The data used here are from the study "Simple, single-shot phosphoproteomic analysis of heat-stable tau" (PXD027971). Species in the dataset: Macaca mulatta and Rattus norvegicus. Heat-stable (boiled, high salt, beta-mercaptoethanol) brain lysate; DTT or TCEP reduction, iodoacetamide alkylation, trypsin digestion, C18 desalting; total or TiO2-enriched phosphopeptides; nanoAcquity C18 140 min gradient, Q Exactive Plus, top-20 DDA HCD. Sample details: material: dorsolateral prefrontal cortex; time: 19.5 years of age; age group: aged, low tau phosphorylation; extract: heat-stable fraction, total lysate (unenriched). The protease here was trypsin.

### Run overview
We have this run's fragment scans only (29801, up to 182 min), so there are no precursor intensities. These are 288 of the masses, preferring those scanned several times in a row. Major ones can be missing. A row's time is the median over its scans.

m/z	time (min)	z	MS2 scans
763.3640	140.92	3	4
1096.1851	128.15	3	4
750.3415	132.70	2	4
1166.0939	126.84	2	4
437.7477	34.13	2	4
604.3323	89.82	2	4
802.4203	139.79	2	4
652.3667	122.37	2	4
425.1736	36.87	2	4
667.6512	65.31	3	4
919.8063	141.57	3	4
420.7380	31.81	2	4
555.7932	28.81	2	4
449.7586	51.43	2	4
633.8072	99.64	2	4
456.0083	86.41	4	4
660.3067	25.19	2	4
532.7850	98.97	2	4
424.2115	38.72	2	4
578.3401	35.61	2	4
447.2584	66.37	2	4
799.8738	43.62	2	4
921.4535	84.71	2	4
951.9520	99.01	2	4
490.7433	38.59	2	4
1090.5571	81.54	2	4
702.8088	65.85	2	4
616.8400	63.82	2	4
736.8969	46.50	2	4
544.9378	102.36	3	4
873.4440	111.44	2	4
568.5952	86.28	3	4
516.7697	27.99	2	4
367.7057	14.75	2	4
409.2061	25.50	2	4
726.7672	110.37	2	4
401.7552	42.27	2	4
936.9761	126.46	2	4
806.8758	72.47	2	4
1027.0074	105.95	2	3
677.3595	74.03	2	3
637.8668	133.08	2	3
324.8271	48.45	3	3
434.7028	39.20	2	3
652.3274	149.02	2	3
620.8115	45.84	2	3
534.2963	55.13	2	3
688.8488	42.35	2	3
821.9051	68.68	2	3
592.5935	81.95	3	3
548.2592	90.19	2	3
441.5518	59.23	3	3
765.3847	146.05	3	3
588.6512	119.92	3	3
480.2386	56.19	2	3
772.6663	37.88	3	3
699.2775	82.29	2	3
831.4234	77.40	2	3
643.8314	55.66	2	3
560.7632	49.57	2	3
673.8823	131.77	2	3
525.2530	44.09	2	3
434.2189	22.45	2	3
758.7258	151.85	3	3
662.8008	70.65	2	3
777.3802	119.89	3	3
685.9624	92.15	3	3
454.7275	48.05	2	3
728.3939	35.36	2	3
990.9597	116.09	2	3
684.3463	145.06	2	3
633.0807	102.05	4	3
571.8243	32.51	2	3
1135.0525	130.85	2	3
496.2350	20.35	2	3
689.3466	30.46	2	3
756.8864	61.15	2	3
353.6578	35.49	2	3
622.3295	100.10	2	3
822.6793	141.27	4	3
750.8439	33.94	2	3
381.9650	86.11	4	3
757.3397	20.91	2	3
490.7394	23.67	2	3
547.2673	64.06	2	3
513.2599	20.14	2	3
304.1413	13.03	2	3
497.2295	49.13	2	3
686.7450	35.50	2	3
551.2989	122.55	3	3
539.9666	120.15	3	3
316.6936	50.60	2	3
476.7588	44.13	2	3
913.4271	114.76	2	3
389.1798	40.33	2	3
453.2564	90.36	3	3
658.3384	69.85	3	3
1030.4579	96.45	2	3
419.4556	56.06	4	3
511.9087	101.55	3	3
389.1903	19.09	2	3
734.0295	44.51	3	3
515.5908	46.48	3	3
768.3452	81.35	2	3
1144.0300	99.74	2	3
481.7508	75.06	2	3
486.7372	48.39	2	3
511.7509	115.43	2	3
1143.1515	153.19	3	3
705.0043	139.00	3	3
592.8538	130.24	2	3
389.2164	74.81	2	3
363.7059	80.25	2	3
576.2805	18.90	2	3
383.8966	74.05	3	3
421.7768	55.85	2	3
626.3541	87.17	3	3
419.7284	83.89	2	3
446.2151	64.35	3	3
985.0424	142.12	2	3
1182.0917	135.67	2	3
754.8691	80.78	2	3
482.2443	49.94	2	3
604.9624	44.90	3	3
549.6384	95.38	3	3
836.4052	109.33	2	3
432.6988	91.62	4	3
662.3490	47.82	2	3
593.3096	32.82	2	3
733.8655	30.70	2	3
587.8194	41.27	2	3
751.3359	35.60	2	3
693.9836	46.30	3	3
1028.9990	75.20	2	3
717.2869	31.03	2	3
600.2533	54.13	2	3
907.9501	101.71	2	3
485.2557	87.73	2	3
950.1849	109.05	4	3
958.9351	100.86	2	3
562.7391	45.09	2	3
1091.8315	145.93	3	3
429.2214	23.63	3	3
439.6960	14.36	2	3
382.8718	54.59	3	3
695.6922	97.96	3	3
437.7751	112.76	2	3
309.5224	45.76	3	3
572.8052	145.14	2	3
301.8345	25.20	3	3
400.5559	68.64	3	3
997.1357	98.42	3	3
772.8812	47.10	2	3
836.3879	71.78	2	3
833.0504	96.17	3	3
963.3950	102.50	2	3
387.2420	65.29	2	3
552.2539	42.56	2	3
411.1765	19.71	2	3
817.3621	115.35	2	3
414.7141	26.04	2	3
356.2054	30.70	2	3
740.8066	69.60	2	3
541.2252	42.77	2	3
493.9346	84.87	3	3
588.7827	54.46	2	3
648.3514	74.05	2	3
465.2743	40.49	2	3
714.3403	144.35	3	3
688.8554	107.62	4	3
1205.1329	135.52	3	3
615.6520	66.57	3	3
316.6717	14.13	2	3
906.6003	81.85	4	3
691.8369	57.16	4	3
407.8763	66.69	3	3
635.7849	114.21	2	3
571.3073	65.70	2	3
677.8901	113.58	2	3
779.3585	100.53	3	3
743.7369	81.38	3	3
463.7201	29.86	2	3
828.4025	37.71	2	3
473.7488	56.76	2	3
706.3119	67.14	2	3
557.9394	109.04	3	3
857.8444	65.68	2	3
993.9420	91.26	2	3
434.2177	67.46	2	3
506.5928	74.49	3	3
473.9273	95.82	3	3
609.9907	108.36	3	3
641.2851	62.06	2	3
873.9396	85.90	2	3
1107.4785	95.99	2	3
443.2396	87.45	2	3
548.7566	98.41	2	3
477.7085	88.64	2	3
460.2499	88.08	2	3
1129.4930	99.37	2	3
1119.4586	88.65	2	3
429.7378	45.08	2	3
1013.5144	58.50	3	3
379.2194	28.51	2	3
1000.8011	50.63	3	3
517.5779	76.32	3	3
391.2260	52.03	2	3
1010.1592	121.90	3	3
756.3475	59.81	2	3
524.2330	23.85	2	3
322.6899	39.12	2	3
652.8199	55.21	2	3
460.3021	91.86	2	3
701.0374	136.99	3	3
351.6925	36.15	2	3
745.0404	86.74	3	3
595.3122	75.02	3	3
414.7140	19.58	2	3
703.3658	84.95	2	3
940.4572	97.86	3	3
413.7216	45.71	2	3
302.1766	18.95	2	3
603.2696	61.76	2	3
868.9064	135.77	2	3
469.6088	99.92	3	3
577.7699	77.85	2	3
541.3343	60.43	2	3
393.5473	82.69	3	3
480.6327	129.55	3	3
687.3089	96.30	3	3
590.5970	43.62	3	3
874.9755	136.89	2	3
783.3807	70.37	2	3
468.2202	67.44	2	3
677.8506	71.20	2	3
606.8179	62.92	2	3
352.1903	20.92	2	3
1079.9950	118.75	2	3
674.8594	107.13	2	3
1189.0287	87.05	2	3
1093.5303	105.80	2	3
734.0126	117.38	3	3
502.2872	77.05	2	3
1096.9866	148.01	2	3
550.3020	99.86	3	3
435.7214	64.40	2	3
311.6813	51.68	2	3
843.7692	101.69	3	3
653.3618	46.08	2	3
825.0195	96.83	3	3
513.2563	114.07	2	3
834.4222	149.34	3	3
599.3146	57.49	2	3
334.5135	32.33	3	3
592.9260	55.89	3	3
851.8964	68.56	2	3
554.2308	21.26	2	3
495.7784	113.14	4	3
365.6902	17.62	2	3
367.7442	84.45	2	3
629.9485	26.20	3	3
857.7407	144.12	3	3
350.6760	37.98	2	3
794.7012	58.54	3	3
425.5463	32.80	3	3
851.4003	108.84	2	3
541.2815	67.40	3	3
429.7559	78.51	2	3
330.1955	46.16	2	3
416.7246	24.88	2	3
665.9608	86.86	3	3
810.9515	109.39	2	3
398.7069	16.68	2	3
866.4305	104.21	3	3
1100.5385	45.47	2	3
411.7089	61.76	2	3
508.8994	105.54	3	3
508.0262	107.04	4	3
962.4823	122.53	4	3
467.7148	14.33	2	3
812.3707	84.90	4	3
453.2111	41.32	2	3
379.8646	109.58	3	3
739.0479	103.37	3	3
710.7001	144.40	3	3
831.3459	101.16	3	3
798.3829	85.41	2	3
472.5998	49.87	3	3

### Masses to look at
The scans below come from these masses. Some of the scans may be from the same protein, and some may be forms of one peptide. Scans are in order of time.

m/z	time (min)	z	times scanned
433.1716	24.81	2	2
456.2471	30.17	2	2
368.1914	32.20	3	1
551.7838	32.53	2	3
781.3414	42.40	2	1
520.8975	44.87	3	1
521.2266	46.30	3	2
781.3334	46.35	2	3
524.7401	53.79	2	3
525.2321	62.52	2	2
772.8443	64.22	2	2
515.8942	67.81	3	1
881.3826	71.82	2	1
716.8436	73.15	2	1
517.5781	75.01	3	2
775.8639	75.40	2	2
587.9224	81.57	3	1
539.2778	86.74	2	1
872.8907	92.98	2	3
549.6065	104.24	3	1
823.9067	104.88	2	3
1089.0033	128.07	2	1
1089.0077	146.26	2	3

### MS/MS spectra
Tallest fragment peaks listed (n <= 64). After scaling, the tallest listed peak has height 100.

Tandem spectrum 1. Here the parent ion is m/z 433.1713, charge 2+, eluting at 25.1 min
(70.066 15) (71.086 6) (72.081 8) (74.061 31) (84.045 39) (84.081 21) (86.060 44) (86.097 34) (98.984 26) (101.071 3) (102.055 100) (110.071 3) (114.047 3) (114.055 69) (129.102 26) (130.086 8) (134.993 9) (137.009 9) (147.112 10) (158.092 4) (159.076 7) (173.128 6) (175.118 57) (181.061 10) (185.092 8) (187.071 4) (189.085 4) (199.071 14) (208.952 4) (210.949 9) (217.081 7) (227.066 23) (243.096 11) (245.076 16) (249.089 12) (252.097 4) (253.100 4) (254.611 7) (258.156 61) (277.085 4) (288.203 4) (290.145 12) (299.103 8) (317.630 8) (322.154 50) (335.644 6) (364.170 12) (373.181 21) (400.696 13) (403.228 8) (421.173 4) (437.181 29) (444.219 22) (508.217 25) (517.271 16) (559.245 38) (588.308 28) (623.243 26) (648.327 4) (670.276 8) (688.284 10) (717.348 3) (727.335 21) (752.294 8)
Best candidate: [Acetyl]-AEDADM[Oxidation]R - 99%
From: Synaptosomal-associated protein 25 (SNAP25, P60877)
Annotated peaks:
ion	m/z
imm. E-H2O	84.045
a1	86.060
imm. E	102.055
b1	114.055
y1-NH3	158.092
y1	175.118
b2	243.096
y4^2+	254.611
y2-CH4SO	258.156
y2	322.154
y3-CH4SO	373.181
y3	437.181
y4-CH4SO	444.219
y4	508.217
y5-CH4SO	559.245
y5	623.243
y6-CH4SO	688.284
y6	752.294

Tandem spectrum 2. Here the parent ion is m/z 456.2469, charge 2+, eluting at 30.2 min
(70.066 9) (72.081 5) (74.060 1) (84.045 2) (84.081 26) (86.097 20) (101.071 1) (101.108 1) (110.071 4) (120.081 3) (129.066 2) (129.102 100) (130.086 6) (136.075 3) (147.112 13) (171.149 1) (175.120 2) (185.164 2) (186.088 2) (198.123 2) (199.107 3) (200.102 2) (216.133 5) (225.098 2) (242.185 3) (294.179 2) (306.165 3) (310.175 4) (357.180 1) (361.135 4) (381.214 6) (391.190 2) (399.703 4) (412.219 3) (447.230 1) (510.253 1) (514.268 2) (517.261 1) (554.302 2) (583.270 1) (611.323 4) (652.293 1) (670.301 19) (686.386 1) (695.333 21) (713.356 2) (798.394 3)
Best candidate: LKSSDAYK - 99%
From: Synaptosomal-associated protein 25 (SNAP25, P60877)
Annotated peaks:
ion	m/z
imm. K-NH3	84.081
imm. L/I	86.097
imm. K	101.108
y1-H2O	129.102
y1-NH3	130.086
imm. Y	136.075
y1	147.112
b2	242.185
y2	310.175
SSDA internal	361.135
y3	381.214
y7-NH3^2+	391.190
y7^2+	399.703
y5	583.270
y6-H2O	652.293
y6	670.301
y7	798.394

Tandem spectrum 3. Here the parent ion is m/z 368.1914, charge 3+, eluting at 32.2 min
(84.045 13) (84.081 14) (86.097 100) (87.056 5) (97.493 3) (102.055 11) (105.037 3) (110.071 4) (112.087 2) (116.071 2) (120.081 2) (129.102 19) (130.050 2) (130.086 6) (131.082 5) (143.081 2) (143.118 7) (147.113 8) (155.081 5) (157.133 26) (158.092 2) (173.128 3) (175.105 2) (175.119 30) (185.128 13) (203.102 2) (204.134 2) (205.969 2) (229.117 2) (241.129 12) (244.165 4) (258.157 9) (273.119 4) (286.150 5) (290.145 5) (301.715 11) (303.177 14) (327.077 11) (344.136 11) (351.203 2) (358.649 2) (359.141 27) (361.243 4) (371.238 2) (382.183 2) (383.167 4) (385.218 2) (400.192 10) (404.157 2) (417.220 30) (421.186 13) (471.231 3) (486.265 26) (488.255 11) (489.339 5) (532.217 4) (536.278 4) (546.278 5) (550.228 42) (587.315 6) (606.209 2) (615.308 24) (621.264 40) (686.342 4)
Best candidate: TRIDEANQR - 99%
From: Synaptosomal-associated protein 25 (SNAP25, P60877)
Annotated peaks:
ion	m/z
imm. E-H2O	84.045
imm. L/I	86.097
imm. N	87.056
imm. E	102.055
imm. R-NH3	112.087
y1-NH3	158.092
y1	175.119
ID internal	229.117
b2-NH3	241.129
b2	258.157
y2-NH3	286.150
y2	303.177
b3	371.238
RID internal	385.218
y3-NH3	400.192
y3	417.220
y4-NH3	471.231
b4	486.265
y4	488.255
a5	587.315
b5	615.308
b6	686.342

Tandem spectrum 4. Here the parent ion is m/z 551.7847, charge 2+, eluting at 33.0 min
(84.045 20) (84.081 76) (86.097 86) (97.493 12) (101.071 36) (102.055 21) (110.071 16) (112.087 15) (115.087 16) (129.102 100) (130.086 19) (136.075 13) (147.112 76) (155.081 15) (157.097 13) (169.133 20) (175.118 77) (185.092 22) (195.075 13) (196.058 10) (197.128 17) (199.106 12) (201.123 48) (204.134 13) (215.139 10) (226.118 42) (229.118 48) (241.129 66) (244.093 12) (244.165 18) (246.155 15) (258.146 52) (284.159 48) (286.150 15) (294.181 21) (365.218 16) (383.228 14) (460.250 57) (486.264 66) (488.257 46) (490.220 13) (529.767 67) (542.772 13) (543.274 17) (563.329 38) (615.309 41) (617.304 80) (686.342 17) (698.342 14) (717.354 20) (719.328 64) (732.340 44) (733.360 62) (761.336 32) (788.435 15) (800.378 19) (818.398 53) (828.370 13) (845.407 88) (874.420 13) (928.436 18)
The same neutral mass as scan 3, in a different charge state. The peaks in common include that scan's b4, b5, b6, y1 and y4.
Best candidate: TRIDEANQR - 99%
From: Synaptosomal-associated protein 25 (SNAP25, P60877)
Annotated peaks:
ion	m/z
imm. E-H2O	84.045
imm. L/I	86.097
imm. Q	101.071
imm. E	102.055
imm. R-NH3	112.087
y1	175.118
b2-NH3	241.129
y2-NH3	286.150
b4	486.264
y4	488.257
precursor-H2O^2+	542.772
precursor-NH3^2+	543.274
b5	615.309
y5	617.304
b6	686.342
y6	732.340
b7	800.378
y7-NH3	828.370
y7	845.407
b8	928.436
Apparently also in the isolation window: SPVVSGDTSPR, charge 2, m/z 551.28; its peaks: b2 185.092, b3 284.159, b4 383.228, y4 460.250, y7 719.328, y8 818.398

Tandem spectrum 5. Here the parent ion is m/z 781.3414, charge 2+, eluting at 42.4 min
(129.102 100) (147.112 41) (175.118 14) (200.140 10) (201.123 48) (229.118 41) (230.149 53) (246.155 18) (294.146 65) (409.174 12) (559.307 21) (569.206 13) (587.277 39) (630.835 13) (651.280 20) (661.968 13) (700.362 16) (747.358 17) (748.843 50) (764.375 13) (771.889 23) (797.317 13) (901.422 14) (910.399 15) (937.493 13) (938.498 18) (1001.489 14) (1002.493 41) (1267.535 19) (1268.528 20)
Best candidate: VEEGMNHINQDM[Oxidation]K isolated at M+1 - 99%
From: a variant or close relative of Synaptosomal-associated protein 25 (SNAP25, P60877)
Annotated peaks:
ion	m/z
y1-H2O	129.102
y1	147.112
a2	201.123
b2	229.118
y2-CH4SO	230.149
y2	294.146
y3	409.174
y5-CH4SO	587.277
y5	651.280
y6-CH4SO	700.362
precursor-CH4SO^2+	748.843
y6	764.375
b7	797.317
y7	901.422
b8	910.399
b11	1267.535
b11 13C	1268.528

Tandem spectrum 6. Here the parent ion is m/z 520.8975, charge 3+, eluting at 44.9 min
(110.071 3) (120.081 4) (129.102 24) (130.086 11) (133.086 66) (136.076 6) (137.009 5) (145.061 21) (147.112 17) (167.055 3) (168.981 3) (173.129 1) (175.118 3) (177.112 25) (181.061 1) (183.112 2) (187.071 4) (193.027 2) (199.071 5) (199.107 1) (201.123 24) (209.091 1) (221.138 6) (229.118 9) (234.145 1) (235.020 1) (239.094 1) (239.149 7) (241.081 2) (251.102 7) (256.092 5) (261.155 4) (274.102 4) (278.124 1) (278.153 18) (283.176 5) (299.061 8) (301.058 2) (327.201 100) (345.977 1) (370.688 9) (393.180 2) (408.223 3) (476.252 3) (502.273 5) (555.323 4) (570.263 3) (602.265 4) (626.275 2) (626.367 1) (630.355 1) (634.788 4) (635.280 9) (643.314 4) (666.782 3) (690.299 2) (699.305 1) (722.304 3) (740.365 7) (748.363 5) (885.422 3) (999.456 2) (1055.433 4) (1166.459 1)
Best candidate: VEEGM[Oxidation]NHINQDMK - 99%
From: a variant or close relative of Synaptosomal-associated protein 25 (SNAP25, P60877)
Annotated peaks:
ion	m/z
imm. H	110.071
y1-H2O	129.102
y1-NH3	130.086
y1	147.112
a2	201.123
b2	229.118
y2	278.153
y3	393.180
y10-CH4SO^2+	570.263
y10^2+	602.265
y11-CH4SO^2+	634.788
y5	635.280
y11^2+	666.782
y12-H2O^2+	722.304
y6	748.363
y7	885.422
y8	999.456

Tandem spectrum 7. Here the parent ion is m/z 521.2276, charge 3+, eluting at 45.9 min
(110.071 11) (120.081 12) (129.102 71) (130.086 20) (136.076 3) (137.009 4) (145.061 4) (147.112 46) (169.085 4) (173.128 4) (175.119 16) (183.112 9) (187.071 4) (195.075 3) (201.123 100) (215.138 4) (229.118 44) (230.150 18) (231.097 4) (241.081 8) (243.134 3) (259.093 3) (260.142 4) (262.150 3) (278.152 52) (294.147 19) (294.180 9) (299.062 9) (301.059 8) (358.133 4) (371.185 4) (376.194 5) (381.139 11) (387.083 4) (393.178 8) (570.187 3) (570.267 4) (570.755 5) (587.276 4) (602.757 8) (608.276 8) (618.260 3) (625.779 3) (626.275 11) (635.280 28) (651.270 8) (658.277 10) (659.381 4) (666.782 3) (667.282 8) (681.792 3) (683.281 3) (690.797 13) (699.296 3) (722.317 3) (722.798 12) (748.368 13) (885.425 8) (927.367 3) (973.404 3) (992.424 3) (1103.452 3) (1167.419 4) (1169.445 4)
Compared with scan 6, this peptide measures about 0.99 Da heavier. Shared peaks include scan 6's b2, y1, y2, y3, y5, y6 and y7. Moved by the same mass, divided by the ion's charge: scan 6's y10^2+ to 602.757, y11^2+ to 667.282.
Best candidate: VEEGM[Oxidation]N[Deamidated]HINQDMK - 90%
From: a variant or close relative of Synaptosomal-associated protein 25 (SNAP25, P60877)
Annotated peaks:
ion	m/z
imm. H	110.071
y1-H2O	129.102
y1-NH3	130.086
y1	147.112
EG internal	187.071
a2	201.123
b2	229.118
EE-CO internal	231.097
EE-H2O internal	241.081
EE internal	259.093
y2-H2O	260.142
y2	278.152
NQD internal	358.133
y3	393.178
y10-CH4SO^2+	570.755
y10^2+	602.757
y5-NH3	618.260
y5	635.280
y11-H2O^2+	658.277
y11^2+	667.282
y12-H2O^2+	722.798
y6	748.368
y7	885.425

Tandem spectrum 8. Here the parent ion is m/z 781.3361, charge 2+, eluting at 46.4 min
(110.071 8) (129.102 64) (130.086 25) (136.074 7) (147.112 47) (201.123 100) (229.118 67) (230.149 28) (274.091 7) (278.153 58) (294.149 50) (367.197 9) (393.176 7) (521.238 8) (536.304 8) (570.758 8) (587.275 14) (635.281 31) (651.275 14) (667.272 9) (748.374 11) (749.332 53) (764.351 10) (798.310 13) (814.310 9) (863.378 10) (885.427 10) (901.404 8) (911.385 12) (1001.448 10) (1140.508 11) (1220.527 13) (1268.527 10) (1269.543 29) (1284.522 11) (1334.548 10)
Same neutral mass as scan 7, at another charge and at about the same time. The peaks in common include that scan's b2, y1, y2, y3, y5, y6, y7 and y11^2+.
Best candidate: VEEGM[Oxidation]N[Deamidated]HINQDMK - 90%
From: a variant or close relative of Synaptosomal-associated protein 25 (SNAP25, P60877)
Annotated peaks:
ion	m/z
imm. H	110.071
y1-H2O	129.102
y1-NH3	130.086
y1	147.112
a2	201.123
b2	229.118
y2	278.153
y3	393.176
y4	521.238
y5	635.281
y11^2+	667.272
y6	748.374
precursor-CH4SO^2+	749.332
b7	814.310
y7	885.427
y10-CH4SO	1140.508
b11	1284.522

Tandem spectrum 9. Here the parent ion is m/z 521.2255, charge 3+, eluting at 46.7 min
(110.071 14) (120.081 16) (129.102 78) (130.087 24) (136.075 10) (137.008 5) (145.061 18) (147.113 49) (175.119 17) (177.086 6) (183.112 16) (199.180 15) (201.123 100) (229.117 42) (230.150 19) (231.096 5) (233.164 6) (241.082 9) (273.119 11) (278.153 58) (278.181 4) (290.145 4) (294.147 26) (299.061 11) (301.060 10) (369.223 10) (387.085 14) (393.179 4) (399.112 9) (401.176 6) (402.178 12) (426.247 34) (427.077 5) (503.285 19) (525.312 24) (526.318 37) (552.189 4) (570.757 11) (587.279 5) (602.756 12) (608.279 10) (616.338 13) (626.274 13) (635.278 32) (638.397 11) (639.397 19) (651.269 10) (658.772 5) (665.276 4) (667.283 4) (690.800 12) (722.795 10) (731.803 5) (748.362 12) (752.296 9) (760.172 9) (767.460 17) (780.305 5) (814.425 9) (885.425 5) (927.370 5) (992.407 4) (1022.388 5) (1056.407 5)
The same neutral mass as scan 8, in a different charge state and at about the same time. Recurring here: scan 8's b2, y1, y2, y3, y5, y6, y7 and y11^2+.
Best candidate: VEEGM[Oxidation]N[Deamidated]HINQDMK - 95%
From: a variant or close relative of Synaptosomal-associated protein 25 (SNAP25, P60877)
Annotated peaks:
ion	m/z
imm. H	110.071
y1-H2O	129.102
y1-NH3	130.087
y1	147.113
a2	201.123
b2	229.117
y2	278.153
y3	393.179
y10-CH4SO^2+	570.757
y10^2+	602.756
y5	635.278
y11-NH3^2+	658.772
y11^2+	667.283
y12-H2O^2+	722.795
y12^2+	731.803
y6	748.362
y7	885.425
b8	927.370

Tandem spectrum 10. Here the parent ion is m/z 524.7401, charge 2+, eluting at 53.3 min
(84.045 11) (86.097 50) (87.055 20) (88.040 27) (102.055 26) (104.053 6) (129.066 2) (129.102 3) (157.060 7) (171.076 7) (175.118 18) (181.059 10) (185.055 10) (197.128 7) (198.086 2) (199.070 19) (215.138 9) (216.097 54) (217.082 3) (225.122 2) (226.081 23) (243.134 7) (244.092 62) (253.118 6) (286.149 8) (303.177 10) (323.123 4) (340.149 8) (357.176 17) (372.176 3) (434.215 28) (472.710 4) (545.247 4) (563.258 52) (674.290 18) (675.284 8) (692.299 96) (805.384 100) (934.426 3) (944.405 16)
Best candidate: NELEEMQR - 99%
From: Synaptosomal-associated protein 25 (SNAP25, P60877)
Annotated peaks:
ion	m/z
imm. E-H2O	84.045
imm. L/I	86.097
a1	87.055
imm. E	102.055
imm. M	104.053
y1	175.118
EL-CO internal	215.138
a2	216.097
EL-H2O internal	225.122
b2-H2O	226.081
EL internal	243.134
b2	244.092
y2-NH3	286.149
y2	303.177
b3-NH3	340.149
b3	357.176
ELE internal	372.176
y3	434.215
y4-H2O	545.247
y4	563.258
y5-H2O	674.290
y5	692.299
y6	805.384
y7	934.426

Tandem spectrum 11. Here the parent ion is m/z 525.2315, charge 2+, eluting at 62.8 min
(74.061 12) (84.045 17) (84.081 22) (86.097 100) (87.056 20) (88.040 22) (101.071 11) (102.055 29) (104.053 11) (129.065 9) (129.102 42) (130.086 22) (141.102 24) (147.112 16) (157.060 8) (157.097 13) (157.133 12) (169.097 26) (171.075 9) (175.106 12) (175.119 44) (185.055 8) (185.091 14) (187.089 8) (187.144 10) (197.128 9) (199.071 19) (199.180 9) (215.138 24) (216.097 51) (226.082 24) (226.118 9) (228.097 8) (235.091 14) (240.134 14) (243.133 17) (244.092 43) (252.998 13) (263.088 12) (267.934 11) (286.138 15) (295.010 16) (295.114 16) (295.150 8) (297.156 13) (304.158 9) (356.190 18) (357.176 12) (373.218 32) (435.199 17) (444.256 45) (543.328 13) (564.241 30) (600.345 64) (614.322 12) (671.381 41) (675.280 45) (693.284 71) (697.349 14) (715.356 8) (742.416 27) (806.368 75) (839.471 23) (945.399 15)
Relative to scan 10, this peptide measures about 0.98 Da heavier. The peaks in common include that scan's b2, b3 and y1. Moved by the same mass: scan 10's y2 to 304.158, y3 to 435.199, y4 to 564.241, y5 to 693.284, y6 to 806.368.
Best candidate: NELEEMQ[Deamidated]R - 99%
From: Synaptosomal-associated protein 25 (SNAP25, P60877)
Annotated peaks:
ion	m/z
imm. E-H2O	84.045
imm. L/I	86.097
a1	87.056
imm. E	102.055
imm. M	104.053
y1	175.119
a2	216.097
b2-H2O	226.082
b2	244.092
y2	304.158
b3	357.176
y3	435.199
y4	564.241
y5-H2O	675.280
y5	693.284
y6	806.368

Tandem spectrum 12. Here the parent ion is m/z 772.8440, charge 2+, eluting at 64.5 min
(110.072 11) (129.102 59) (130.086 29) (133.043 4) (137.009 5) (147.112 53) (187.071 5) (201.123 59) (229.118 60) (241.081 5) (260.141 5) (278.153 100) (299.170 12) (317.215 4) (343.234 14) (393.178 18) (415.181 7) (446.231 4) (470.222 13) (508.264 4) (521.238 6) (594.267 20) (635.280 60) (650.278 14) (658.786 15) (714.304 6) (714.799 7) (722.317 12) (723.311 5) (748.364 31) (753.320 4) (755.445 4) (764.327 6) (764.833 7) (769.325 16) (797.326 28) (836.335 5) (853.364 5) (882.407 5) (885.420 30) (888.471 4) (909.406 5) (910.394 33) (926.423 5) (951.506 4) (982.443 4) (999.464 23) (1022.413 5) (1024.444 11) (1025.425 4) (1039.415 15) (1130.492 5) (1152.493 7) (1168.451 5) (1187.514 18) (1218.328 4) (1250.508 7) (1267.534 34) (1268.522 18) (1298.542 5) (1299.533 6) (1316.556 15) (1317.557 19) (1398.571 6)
Against scan 6, the neutral mass is about 16.00 Da lighter. The peaks in common include that scan's b2, y1, y2, y3, y5, y6, y7 and y8. Shifted by that mass, divided by the ion's charge: that scan's y10^2+ to 594.267, y11^2+ to 658.786.
Best candidate: VEEGMNHINQDMK - 99%
From: a variant or close relative of Synaptosomal-associated protein 25 (SNAP25, P60877)
Annotated peaks:
ion	m/z
imm. H	110.072
y1-H2O	129.102
y1-NH3	130.086
y1	147.112
EG internal	187.071
a2	201.123
b2	229.118
y2-H2O	260.141
y2	278.153
y3	393.178
b4	415.181
y4	521.238
y10^2+	594.267
y5	635.280
y11-NH3^2+	650.278
y11^2+	658.786
y12-H2O^2+	714.304
y12-NH3^2+	714.799
y12^2+	723.311
y6	748.364
precursor-NH3^2+	764.327
precursor-NH3^2+ 13C	764.833
a7	769.325
b7	797.326
y7	885.420
y8-NH3	982.443
y8	999.464
b9	1024.444
y9	1130.492
y10	1187.514
b11-NH3	1250.508
b11	1267.534
y11-NH3	1299.533
y11	1316.556
y11 13C	1317.557
b12	1398.571

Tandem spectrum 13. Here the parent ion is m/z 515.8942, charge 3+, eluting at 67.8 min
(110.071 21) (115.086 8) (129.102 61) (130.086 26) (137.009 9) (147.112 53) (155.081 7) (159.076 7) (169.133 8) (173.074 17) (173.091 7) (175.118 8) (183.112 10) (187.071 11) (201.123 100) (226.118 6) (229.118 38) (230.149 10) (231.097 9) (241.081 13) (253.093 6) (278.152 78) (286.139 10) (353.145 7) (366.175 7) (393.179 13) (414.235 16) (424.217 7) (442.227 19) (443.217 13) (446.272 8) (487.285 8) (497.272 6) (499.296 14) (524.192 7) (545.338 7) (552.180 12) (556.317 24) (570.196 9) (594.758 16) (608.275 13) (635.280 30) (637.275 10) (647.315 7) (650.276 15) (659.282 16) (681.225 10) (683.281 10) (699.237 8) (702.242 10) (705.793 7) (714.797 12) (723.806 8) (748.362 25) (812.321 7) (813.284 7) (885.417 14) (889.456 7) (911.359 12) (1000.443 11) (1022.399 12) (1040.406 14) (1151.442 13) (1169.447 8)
Compared with scan 12, the neutral mass is about 0.99 Da heavier. Shared peaks include that scan's b2, y1, y2, y3, y5, y6 and y7. Shifted by that mass, divided by the ion's charge: that scan's y8 to 1000.443, y10^2+ to 594.758, y11^2+ to 659.282, y12^2+ to 723.806.
Best candidate: VEEGMN[Deamidated]HINQDMK - 98%
From: a variant or close relative of Synaptosomal-associated protein 25 (SNAP25, P60877)
Annotated peaks:
ion	m/z
imm. H	110.071
y1-H2O	129.102
y1-NH3	130.086
y1	147.112
EG-CO internal	159.076
EG internal	187.071
a2	201.123
b2	229.118
N[Deamidated]H internal	253.093
y2	278.152
y6-NH3^2+	366.175
y3	393.179
y7^2+	443.217
y10^2+	594.758
y5	635.280
y11-H2O^2+	650.276
y11^2+	659.282
y12-H2O^2+	714.797
y12^2+	723.806
y6	748.362
y7	885.417
y8	1000.443

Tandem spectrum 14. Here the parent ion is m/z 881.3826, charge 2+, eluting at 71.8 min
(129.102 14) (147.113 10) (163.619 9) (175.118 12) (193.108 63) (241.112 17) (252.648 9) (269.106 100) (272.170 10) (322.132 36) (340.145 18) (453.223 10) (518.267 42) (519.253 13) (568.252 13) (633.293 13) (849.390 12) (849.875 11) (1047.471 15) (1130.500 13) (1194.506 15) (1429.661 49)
Best candidate: HMALDM[Oxidation]GN[Deamidated]EIDTQNR - 35%; or something unlisted - 65%
From: Synaptosomal-associated protein 25 (SNAP25, P60877), if the peptide is right
Annotated peaks:
ion	m/z
y1	175.118
a2	241.112
b2	269.106
b3-H2O	322.132
b3	340.145
b4	453.223
y4	518.267
b5	568.252
y5	633.293
y9	1047.471
y10-CH4SO	1130.500
y10	1194.506

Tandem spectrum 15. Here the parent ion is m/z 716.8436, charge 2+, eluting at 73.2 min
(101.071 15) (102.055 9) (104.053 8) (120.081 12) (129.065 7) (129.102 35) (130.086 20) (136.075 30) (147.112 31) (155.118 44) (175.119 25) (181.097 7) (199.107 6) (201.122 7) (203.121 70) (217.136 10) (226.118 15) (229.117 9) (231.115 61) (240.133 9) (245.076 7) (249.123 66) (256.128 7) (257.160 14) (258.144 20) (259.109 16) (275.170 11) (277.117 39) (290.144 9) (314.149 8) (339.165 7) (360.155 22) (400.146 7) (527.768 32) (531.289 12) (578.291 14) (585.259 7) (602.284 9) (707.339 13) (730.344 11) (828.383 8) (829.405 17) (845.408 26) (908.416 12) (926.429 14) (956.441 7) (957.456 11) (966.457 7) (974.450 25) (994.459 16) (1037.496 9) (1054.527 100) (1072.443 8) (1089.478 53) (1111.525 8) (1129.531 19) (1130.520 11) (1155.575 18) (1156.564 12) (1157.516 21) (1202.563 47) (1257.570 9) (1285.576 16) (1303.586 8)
Best candidate: VMLDEQGEQLDR - 99%
From: a variant or close relative of Synaptosomal-associated protein 25 (SNAP25, P60877)
Annotated peaks:
ion	m/z
imm. Q	101.071
imm. E	102.055
imm. M	104.053
y1	175.119
a2	203.121
b2	231.115
y2	290.144
MLD internal	360.155
y4	531.289
y7-NH3	828.383
y7	845.408
y8-H2O	956.441
y8	974.450
y9-NH3	1072.443
y9	1089.478
y10	1202.563

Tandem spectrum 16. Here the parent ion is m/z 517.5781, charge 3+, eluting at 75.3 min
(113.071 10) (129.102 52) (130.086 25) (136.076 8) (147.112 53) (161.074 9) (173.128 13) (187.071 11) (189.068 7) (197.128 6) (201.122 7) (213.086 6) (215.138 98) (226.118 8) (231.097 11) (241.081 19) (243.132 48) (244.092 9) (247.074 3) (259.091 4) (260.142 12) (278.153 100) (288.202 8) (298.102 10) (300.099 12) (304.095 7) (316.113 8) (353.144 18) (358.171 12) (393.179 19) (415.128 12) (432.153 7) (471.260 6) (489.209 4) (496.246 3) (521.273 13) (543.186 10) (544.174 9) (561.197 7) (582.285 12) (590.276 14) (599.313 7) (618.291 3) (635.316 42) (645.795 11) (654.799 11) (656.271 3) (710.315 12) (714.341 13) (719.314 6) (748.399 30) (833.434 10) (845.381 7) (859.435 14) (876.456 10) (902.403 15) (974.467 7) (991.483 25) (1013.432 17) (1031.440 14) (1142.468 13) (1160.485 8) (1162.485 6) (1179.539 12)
Best candidate: IEEGMDQINKDMK - 99%
From: Synaptosomal-associated protein 25 (SNAP25, P60877)
Annotated peaks:
ion	m/z
y1-H2O	129.102
y1-NH3	130.086
y1	147.112
GM-CO internal	161.074
EG internal	187.071
GM internal	189.068
a2	215.138
EE-CO internal	231.097
EE-H2O internal	241.081
b2	243.132
DQ internal	244.092
MD internal	247.074
EE internal	259.091
y2-H2O	260.142
y2	278.153
EEG-H2O internal	298.102
GMD internal	304.095
EEG internal	316.113
NKD internal	358.171
y3	393.179
GMDQ internal	432.153
NKDM internal	489.209
y8^2+	496.246
y4	521.273
y10^2+	590.276
y5-NH3	618.291
y5	635.316
y11-H2O^2+	645.795
y11^2+	654.799
y12-H2O^2+	710.315
y12^2+	719.314
y6	748.399
y7-NH3	859.435
y7	876.456
y8-NH3	974.467
y8	991.483
y10	1179.539

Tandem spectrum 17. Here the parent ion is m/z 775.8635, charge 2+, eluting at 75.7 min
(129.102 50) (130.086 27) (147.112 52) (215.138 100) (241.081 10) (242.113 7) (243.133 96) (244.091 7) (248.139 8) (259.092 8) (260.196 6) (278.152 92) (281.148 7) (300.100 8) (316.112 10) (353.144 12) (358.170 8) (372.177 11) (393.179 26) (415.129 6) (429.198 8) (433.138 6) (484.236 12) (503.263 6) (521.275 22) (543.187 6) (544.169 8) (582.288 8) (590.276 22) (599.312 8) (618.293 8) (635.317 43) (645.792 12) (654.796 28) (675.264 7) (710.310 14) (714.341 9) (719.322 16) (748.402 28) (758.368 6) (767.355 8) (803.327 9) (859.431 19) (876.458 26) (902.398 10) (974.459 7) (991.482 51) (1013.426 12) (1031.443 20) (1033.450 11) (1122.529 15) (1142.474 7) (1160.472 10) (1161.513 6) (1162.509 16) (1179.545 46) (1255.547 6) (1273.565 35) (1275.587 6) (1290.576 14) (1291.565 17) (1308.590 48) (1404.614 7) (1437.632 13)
Same neutral mass as scan 16, in a different charge state and at about the same time. Shared peaks include scan 16's y5, y6, y7, y8, y10, y10^2+, y11^2+ and y12^2+.
Best candidate: IEEGMDQINKDMK - 99%
From: Synaptosomal-associated protein 25 (SNAP25, P60877)
Annotated peaks:
ion	m/z
y1-H2O	129.102
y1-NH3	130.086
y1	147.112
a2	215.138
EE-H2O internal	241.081
b2	243.133
DQ internal	244.091
EE internal	259.092
y2	278.152
EEG internal	316.112
NKD internal	358.170
b3	372.177
y3	393.179
b4	429.198
EGMD internal	433.138
y4-H2O	503.263
y4	521.275
y10^2+	590.276
y5-NH3	618.293
y5	635.317
y11-H2O^2+	645.792
y11^2+	654.796
b6	675.264
y12-H2O^2+	710.310
y12^2+	719.322
y6	748.402
precursor-NH3^2+	767.355
b7	803.327
y7-NH3	859.431
y7	876.458
y8-NH3	974.459
y8	991.482
b9-NH3	1013.426
y9	1122.529
y10-NH3	1162.509
y10	1179.545
b11-H2O	1255.547
b11	1273.565
y11-H2O	1290.576
y11-NH3	1291.565
y11	1308.590
b12	1404.614
y12	1437.632

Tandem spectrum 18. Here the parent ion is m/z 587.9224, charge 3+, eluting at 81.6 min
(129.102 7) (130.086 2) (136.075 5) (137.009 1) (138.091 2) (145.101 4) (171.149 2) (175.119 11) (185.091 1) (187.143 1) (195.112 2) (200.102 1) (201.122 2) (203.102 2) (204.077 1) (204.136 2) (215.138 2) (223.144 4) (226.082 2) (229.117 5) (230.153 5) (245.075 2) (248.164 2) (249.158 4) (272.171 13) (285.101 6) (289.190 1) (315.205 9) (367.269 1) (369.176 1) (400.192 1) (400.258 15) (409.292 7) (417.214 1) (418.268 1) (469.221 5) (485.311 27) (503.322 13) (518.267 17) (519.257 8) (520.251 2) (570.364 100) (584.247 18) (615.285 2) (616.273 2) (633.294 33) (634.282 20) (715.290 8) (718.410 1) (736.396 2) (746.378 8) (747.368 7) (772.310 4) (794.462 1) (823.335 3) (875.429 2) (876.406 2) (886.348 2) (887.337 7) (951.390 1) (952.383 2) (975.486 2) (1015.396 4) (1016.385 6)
Best candidate: HM[Oxidation]ALDMGN[Deamidated]EIDTQNR - 90%
From: Synaptosomal-associated protein 25 (SNAP25, P60877)
Annotated peaks:
ion	m/z
y1	175.119
b2	285.101
y3-NH3	400.192
b4	469.221
y4	518.267
b5-CH4SO	520.251
b5	584.247
y5-H2O	615.285
y5-NH3	616.273
y5	633.294
b6	715.290
y6	746.378
b7	772.310
b8-CH4SO	823.335
b8	887.337
b9-CH4SO	952.383
b9	1016.385

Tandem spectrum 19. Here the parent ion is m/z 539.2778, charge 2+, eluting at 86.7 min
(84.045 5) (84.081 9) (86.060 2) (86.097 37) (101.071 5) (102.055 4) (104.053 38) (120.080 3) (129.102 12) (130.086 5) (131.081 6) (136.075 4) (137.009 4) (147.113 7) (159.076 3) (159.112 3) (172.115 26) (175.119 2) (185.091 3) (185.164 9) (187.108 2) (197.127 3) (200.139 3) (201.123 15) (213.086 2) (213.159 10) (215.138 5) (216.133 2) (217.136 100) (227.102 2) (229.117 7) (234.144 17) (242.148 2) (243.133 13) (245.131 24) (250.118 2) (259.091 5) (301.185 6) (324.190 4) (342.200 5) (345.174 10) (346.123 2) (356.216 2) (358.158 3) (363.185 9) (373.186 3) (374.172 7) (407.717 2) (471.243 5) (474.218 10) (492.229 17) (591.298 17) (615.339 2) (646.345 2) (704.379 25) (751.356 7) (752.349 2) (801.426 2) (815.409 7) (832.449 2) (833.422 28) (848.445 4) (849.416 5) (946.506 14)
Best candidate: MLQ[Deamidated]LVEESK - 99%
From: Synaptosomal-associated protein 25 (SNAP25, P60877)
Annotated peaks:
ion	m/z
imm. E-H2O	84.045
imm. K-NH3	84.081
imm. L/I	86.097
imm. E	102.055
imm. M	104.053
y1-H2O	129.102
y1-NH3	130.086
y1	147.113
LV-CO internal	185.164
VE-CO internal	201.123
LV internal	213.159
LQ[Deamidated]-CO internal	215.138
y2-H2O	216.133
a2	217.136
VE internal	229.117
y2	234.144
LQ[Deamidated] internal	243.133
b2	245.131
EE internal	259.091
Q[Deamidated]LV internal	342.200
y3-H2O	345.174
EES internal	346.123
LQ[Deamidated]L internal	356.216
VEE internal	358.158
y3	363.185
b3	374.172
Q[Deamidated]LVE internal	471.243
y4-H2O	474.218
y4	492.229
y5	591.298
y6	704.379
y7-H2O	815.409
y7	833.422
y8	946.506

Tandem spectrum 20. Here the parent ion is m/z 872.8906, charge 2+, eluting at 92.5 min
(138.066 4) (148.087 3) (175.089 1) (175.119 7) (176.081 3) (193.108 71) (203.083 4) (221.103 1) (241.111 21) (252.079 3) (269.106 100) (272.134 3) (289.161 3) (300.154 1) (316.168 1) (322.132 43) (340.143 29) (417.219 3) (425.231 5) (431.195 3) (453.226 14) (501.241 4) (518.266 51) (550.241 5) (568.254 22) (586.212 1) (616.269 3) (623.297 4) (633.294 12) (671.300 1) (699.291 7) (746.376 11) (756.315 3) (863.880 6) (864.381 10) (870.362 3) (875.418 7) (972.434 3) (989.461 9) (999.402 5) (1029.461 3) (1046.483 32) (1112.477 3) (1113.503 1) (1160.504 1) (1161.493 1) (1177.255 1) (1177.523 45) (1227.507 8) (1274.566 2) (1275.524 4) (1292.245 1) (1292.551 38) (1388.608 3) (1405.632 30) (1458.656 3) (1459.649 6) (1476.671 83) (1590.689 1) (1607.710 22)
Against scan 18, the neutral mass is about 16.98 Da lighter. The peaks in common include that scan's y1, y4, y5 and y6. Moved by the same mass: scan 18's b8 to 870.362, b9 to 999.402.
Best candidate: HMALDMGNEIDTQNR - 99%
From: Synaptosomal-associated protein 25 (SNAP25, P60877)
Annotated peaks:
ion	m/z
MA-CO internal	175.089
y1	175.119
MA internal	203.083
a2	241.111
b2	269.106
y2-NH3	272.134
y2	289.161
ALD internal	300.154
MAL internal	316.168
b3-H2O	322.132
b3	340.143
y3	417.219
a4	425.231
MALD internal	431.195
b4	453.226
y4-NH3	501.241
y4	518.266
b5-H2O	550.241
b5	568.254
y5-NH3	616.269
y5	633.294
a6	671.300
b6	699.291
y6	746.376
b7	756.315
precursor-H2O^2+	863.880
precursor-NH3^2+	864.381
b8	870.362
y7	875.418
y8-NH3	972.434
y8	989.461
b9	999.402
y9-NH3	1029.461
y9	1046.483
b10	1112.477
y10-NH3	1160.504
y10	1177.523
b11	1227.507
y11-NH3	1275.524
y11	1292.551
y12-NH3	1388.608
y12	1405.632
y13-H2O	1458.656
y13-NH3	1459.649
y13	1476.671
y14-NH3	1590.689
y14	1607.710

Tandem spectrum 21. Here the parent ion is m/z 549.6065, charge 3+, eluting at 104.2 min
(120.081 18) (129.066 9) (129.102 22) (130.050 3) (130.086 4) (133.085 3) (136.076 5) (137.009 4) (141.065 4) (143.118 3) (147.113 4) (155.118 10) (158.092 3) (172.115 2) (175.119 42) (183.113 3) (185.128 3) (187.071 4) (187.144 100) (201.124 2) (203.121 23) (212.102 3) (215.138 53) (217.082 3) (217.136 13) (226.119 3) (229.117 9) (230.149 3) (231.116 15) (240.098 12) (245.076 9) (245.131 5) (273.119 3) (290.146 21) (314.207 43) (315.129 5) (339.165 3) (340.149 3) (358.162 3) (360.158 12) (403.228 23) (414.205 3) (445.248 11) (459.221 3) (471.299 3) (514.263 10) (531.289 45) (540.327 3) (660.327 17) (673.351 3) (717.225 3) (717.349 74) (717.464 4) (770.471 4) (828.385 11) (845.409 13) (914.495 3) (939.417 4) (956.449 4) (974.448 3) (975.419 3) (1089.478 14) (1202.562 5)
Compared with scan 15, this peptide measures about 214.13 Da heavier. Recurring here: scan 15's y1, y2, y4, y7, y8, y9 and y10. Moved by the same mass: that scan's b2 to 445.248 (b4 here).
Best candidate: TLVMLDEQGEQLDR - 99%
From: a variant or close relative of Synaptosomal-associated protein 25 (SNAP25, P60877)
Annotated peaks:
ion	m/z
y1-NH3	158.092
y1	175.119
GE internal	187.071
a2	187.144
LD-CO internal	201.124
VM-CO internal	203.121
b2	215.138
DE-CO internal	217.082
ML-CO internal	217.136
LD internal	229.117
VM internal	231.116
DE internal	245.076
ML internal	245.131
y2-NH3	273.119
y2	290.146
b3	314.207
EQG internal	315.129
LDE-H2O internal	340.149
LDE internal	358.162
MLD internal	360.158
y3	403.228
y7-H2O^2+	414.205
b4	445.248
y4-NH3	514.263
y4	531.289
b5-H2O	540.327
y5	660.327
b6	673.351
y6	717.349
y7-NH3	828.385
y7	845.409
y8-H2O	956.449
y8	974.448
y9	1089.478
y10	1202.562

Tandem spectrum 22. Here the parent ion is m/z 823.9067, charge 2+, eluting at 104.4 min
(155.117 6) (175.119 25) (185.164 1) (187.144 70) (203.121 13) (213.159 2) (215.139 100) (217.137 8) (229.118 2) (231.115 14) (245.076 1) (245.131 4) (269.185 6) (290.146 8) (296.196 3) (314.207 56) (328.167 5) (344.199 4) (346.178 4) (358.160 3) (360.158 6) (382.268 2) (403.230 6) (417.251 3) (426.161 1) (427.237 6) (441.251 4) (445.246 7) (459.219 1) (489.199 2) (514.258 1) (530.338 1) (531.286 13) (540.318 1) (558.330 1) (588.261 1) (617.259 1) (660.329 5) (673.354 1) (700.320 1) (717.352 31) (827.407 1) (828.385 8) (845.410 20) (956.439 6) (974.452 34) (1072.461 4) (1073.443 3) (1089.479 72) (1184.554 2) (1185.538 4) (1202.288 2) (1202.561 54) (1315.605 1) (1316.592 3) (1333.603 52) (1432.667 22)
Same neutral mass as scan 21, in a different charge state and at about the same time. The peaks in common include that scan's y3, y4, y5, y6, y7, y8, y9 and y10.
Best candidate: TLVMLDEQGEQLDR - 99%
From: a variant or close relative of Synaptosomal-associated protein 25 (SNAP25, P60877)
Annotated peaks:
ion	m/z
y1	175.119
LV-CO internal	185.164
a2	187.144
VM-CO internal	203.121
LV internal	213.159
b2	215.139
ML-CO internal	217.137
LD internal	229.118
VM internal	231.115
DE internal	245.076
ML internal	245.131
y2	290.146
b3-H2O	296.196
b3	314.207
LVM internal	344.199
LDE internal	358.160
MLD internal	360.158
y3	403.230
a4	417.251
b4-H2O	427.237
b4	445.246
MLDE internal	489.199
y4-NH3	514.258
a5	530.338
y4	531.286
b5-H2O	540.318
b5	558.330
y5	660.329
b6	673.354
y6-NH3	700.320
y6	717.352
y7-H2O	827.407
y7-NH3	828.385
y7	845.410
y8-H2O	956.439
y8	974.452
y9-NH3	1072.461
y9	1089.479
y10-H2O	1184.554
y10-NH3	1185.538
y10	1202.561
y11	1333.603
y12	1432.667

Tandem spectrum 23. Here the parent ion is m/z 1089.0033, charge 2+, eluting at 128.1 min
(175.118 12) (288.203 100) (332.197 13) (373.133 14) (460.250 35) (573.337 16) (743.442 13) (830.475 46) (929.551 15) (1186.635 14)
Best candidate: ENEM[Oxidation]DENLEQVSGIIGN[Deamidated]LR - 99%
From: Synaptosomal-associated protein 25 (SNAP25, P60877)
Annotated peaks:
ion	m/z
y1	175.118
y2	288.203
b3	373.133
y4	460.250
y5	573.337
y7	743.442
y8	830.475
y9	929.551
y11	1186.635

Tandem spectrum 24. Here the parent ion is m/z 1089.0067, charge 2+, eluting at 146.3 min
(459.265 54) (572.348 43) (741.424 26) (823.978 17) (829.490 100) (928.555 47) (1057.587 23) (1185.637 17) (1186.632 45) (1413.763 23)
Best candidate: ENEM[Oxidation]DENLEQ[Deamidated]VSGIIGNLR - 90%
From: Synaptosomal-associated protein 25 (SNAP25, P60877)
Annotated peaks:
ion	m/z
y4	459.265
y5	572.348
y8	829.490
y9	928.555
y10	1057.587
y11	1186.632
y13	1413.763

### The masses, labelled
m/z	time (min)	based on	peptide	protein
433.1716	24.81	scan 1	[Acetyl]-AEDADM[Oxidation]R	SNAP25
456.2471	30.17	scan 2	LKSSDAYK	SNAP25
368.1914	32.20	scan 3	TRIDEANQR	SNAP25
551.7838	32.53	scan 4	TRIDEANQR	SNAP25
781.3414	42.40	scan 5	VEEGMNHINQDM[Oxidation]K isolated at M+1	a variant or close relative of SNAP25
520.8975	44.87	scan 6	VEEGM[Oxidation]NHINQDMK	a variant or close relative of SNAP25
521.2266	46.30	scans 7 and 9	VEEGM[Oxidation]N[Deamidated]HINQDMK	a variant or close relative of SNAP25
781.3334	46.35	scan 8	VEEGM[Oxidation]N[Deamidated]HINQDMK	a variant or close relative of SNAP25
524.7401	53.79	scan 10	NELEEMQR	SNAP25
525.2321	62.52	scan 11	NELEEMQ[Deamidated]R	SNAP25
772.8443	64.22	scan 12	VEEGMNHINQDMK	a variant or close relative of SNAP25
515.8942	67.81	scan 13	VEEGMN[Deamidated]HINQDMK	a variant or close relative of SNAP25
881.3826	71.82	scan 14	HMALDM[Oxidation]GN[Deamidated]EIDTQNR (only a guess)	SNAP25, if the peptide is right
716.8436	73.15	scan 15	VMLDEQGEQLDR	a variant or close relative of SNAP25
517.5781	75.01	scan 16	IEEGMDQINKDMK	SNAP25
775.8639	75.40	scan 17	IEEGMDQINKDMK	SNAP25
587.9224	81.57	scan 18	HM[Oxidation]ALDMGN[Deamidated]EIDTQNR	SNAP25
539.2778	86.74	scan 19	MLQ[Deamidated]LVEESK	SNAP25
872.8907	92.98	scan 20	HMALDMGNEIDTQNR	SNAP25
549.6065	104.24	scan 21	TLVMLDEQGEQLDR	a variant or close relative of SNAP25
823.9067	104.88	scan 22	TLVMLDEQGEQLDR	a variant or close relative of SNAP25
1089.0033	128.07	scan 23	ENEM[Oxidation]DENLEQVSGIIGN[Deamidated]LR	SNAP25
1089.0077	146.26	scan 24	ENEM[Oxidation]DENLEQ[Deamidated]VSGIIGNLR	SNAP25

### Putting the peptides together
- Scans 1, 2, 3, 4, 5, 6, 7, 8, 9, 10, 11, 12, 13, 15, 16, 17, 18, 19, 20, 21, 22, 23 and 24: 11 peptides of Synaptosomal-associated protein 25 (SNAP25, P60877) or of its close relatives. Scan 14 may belong here too.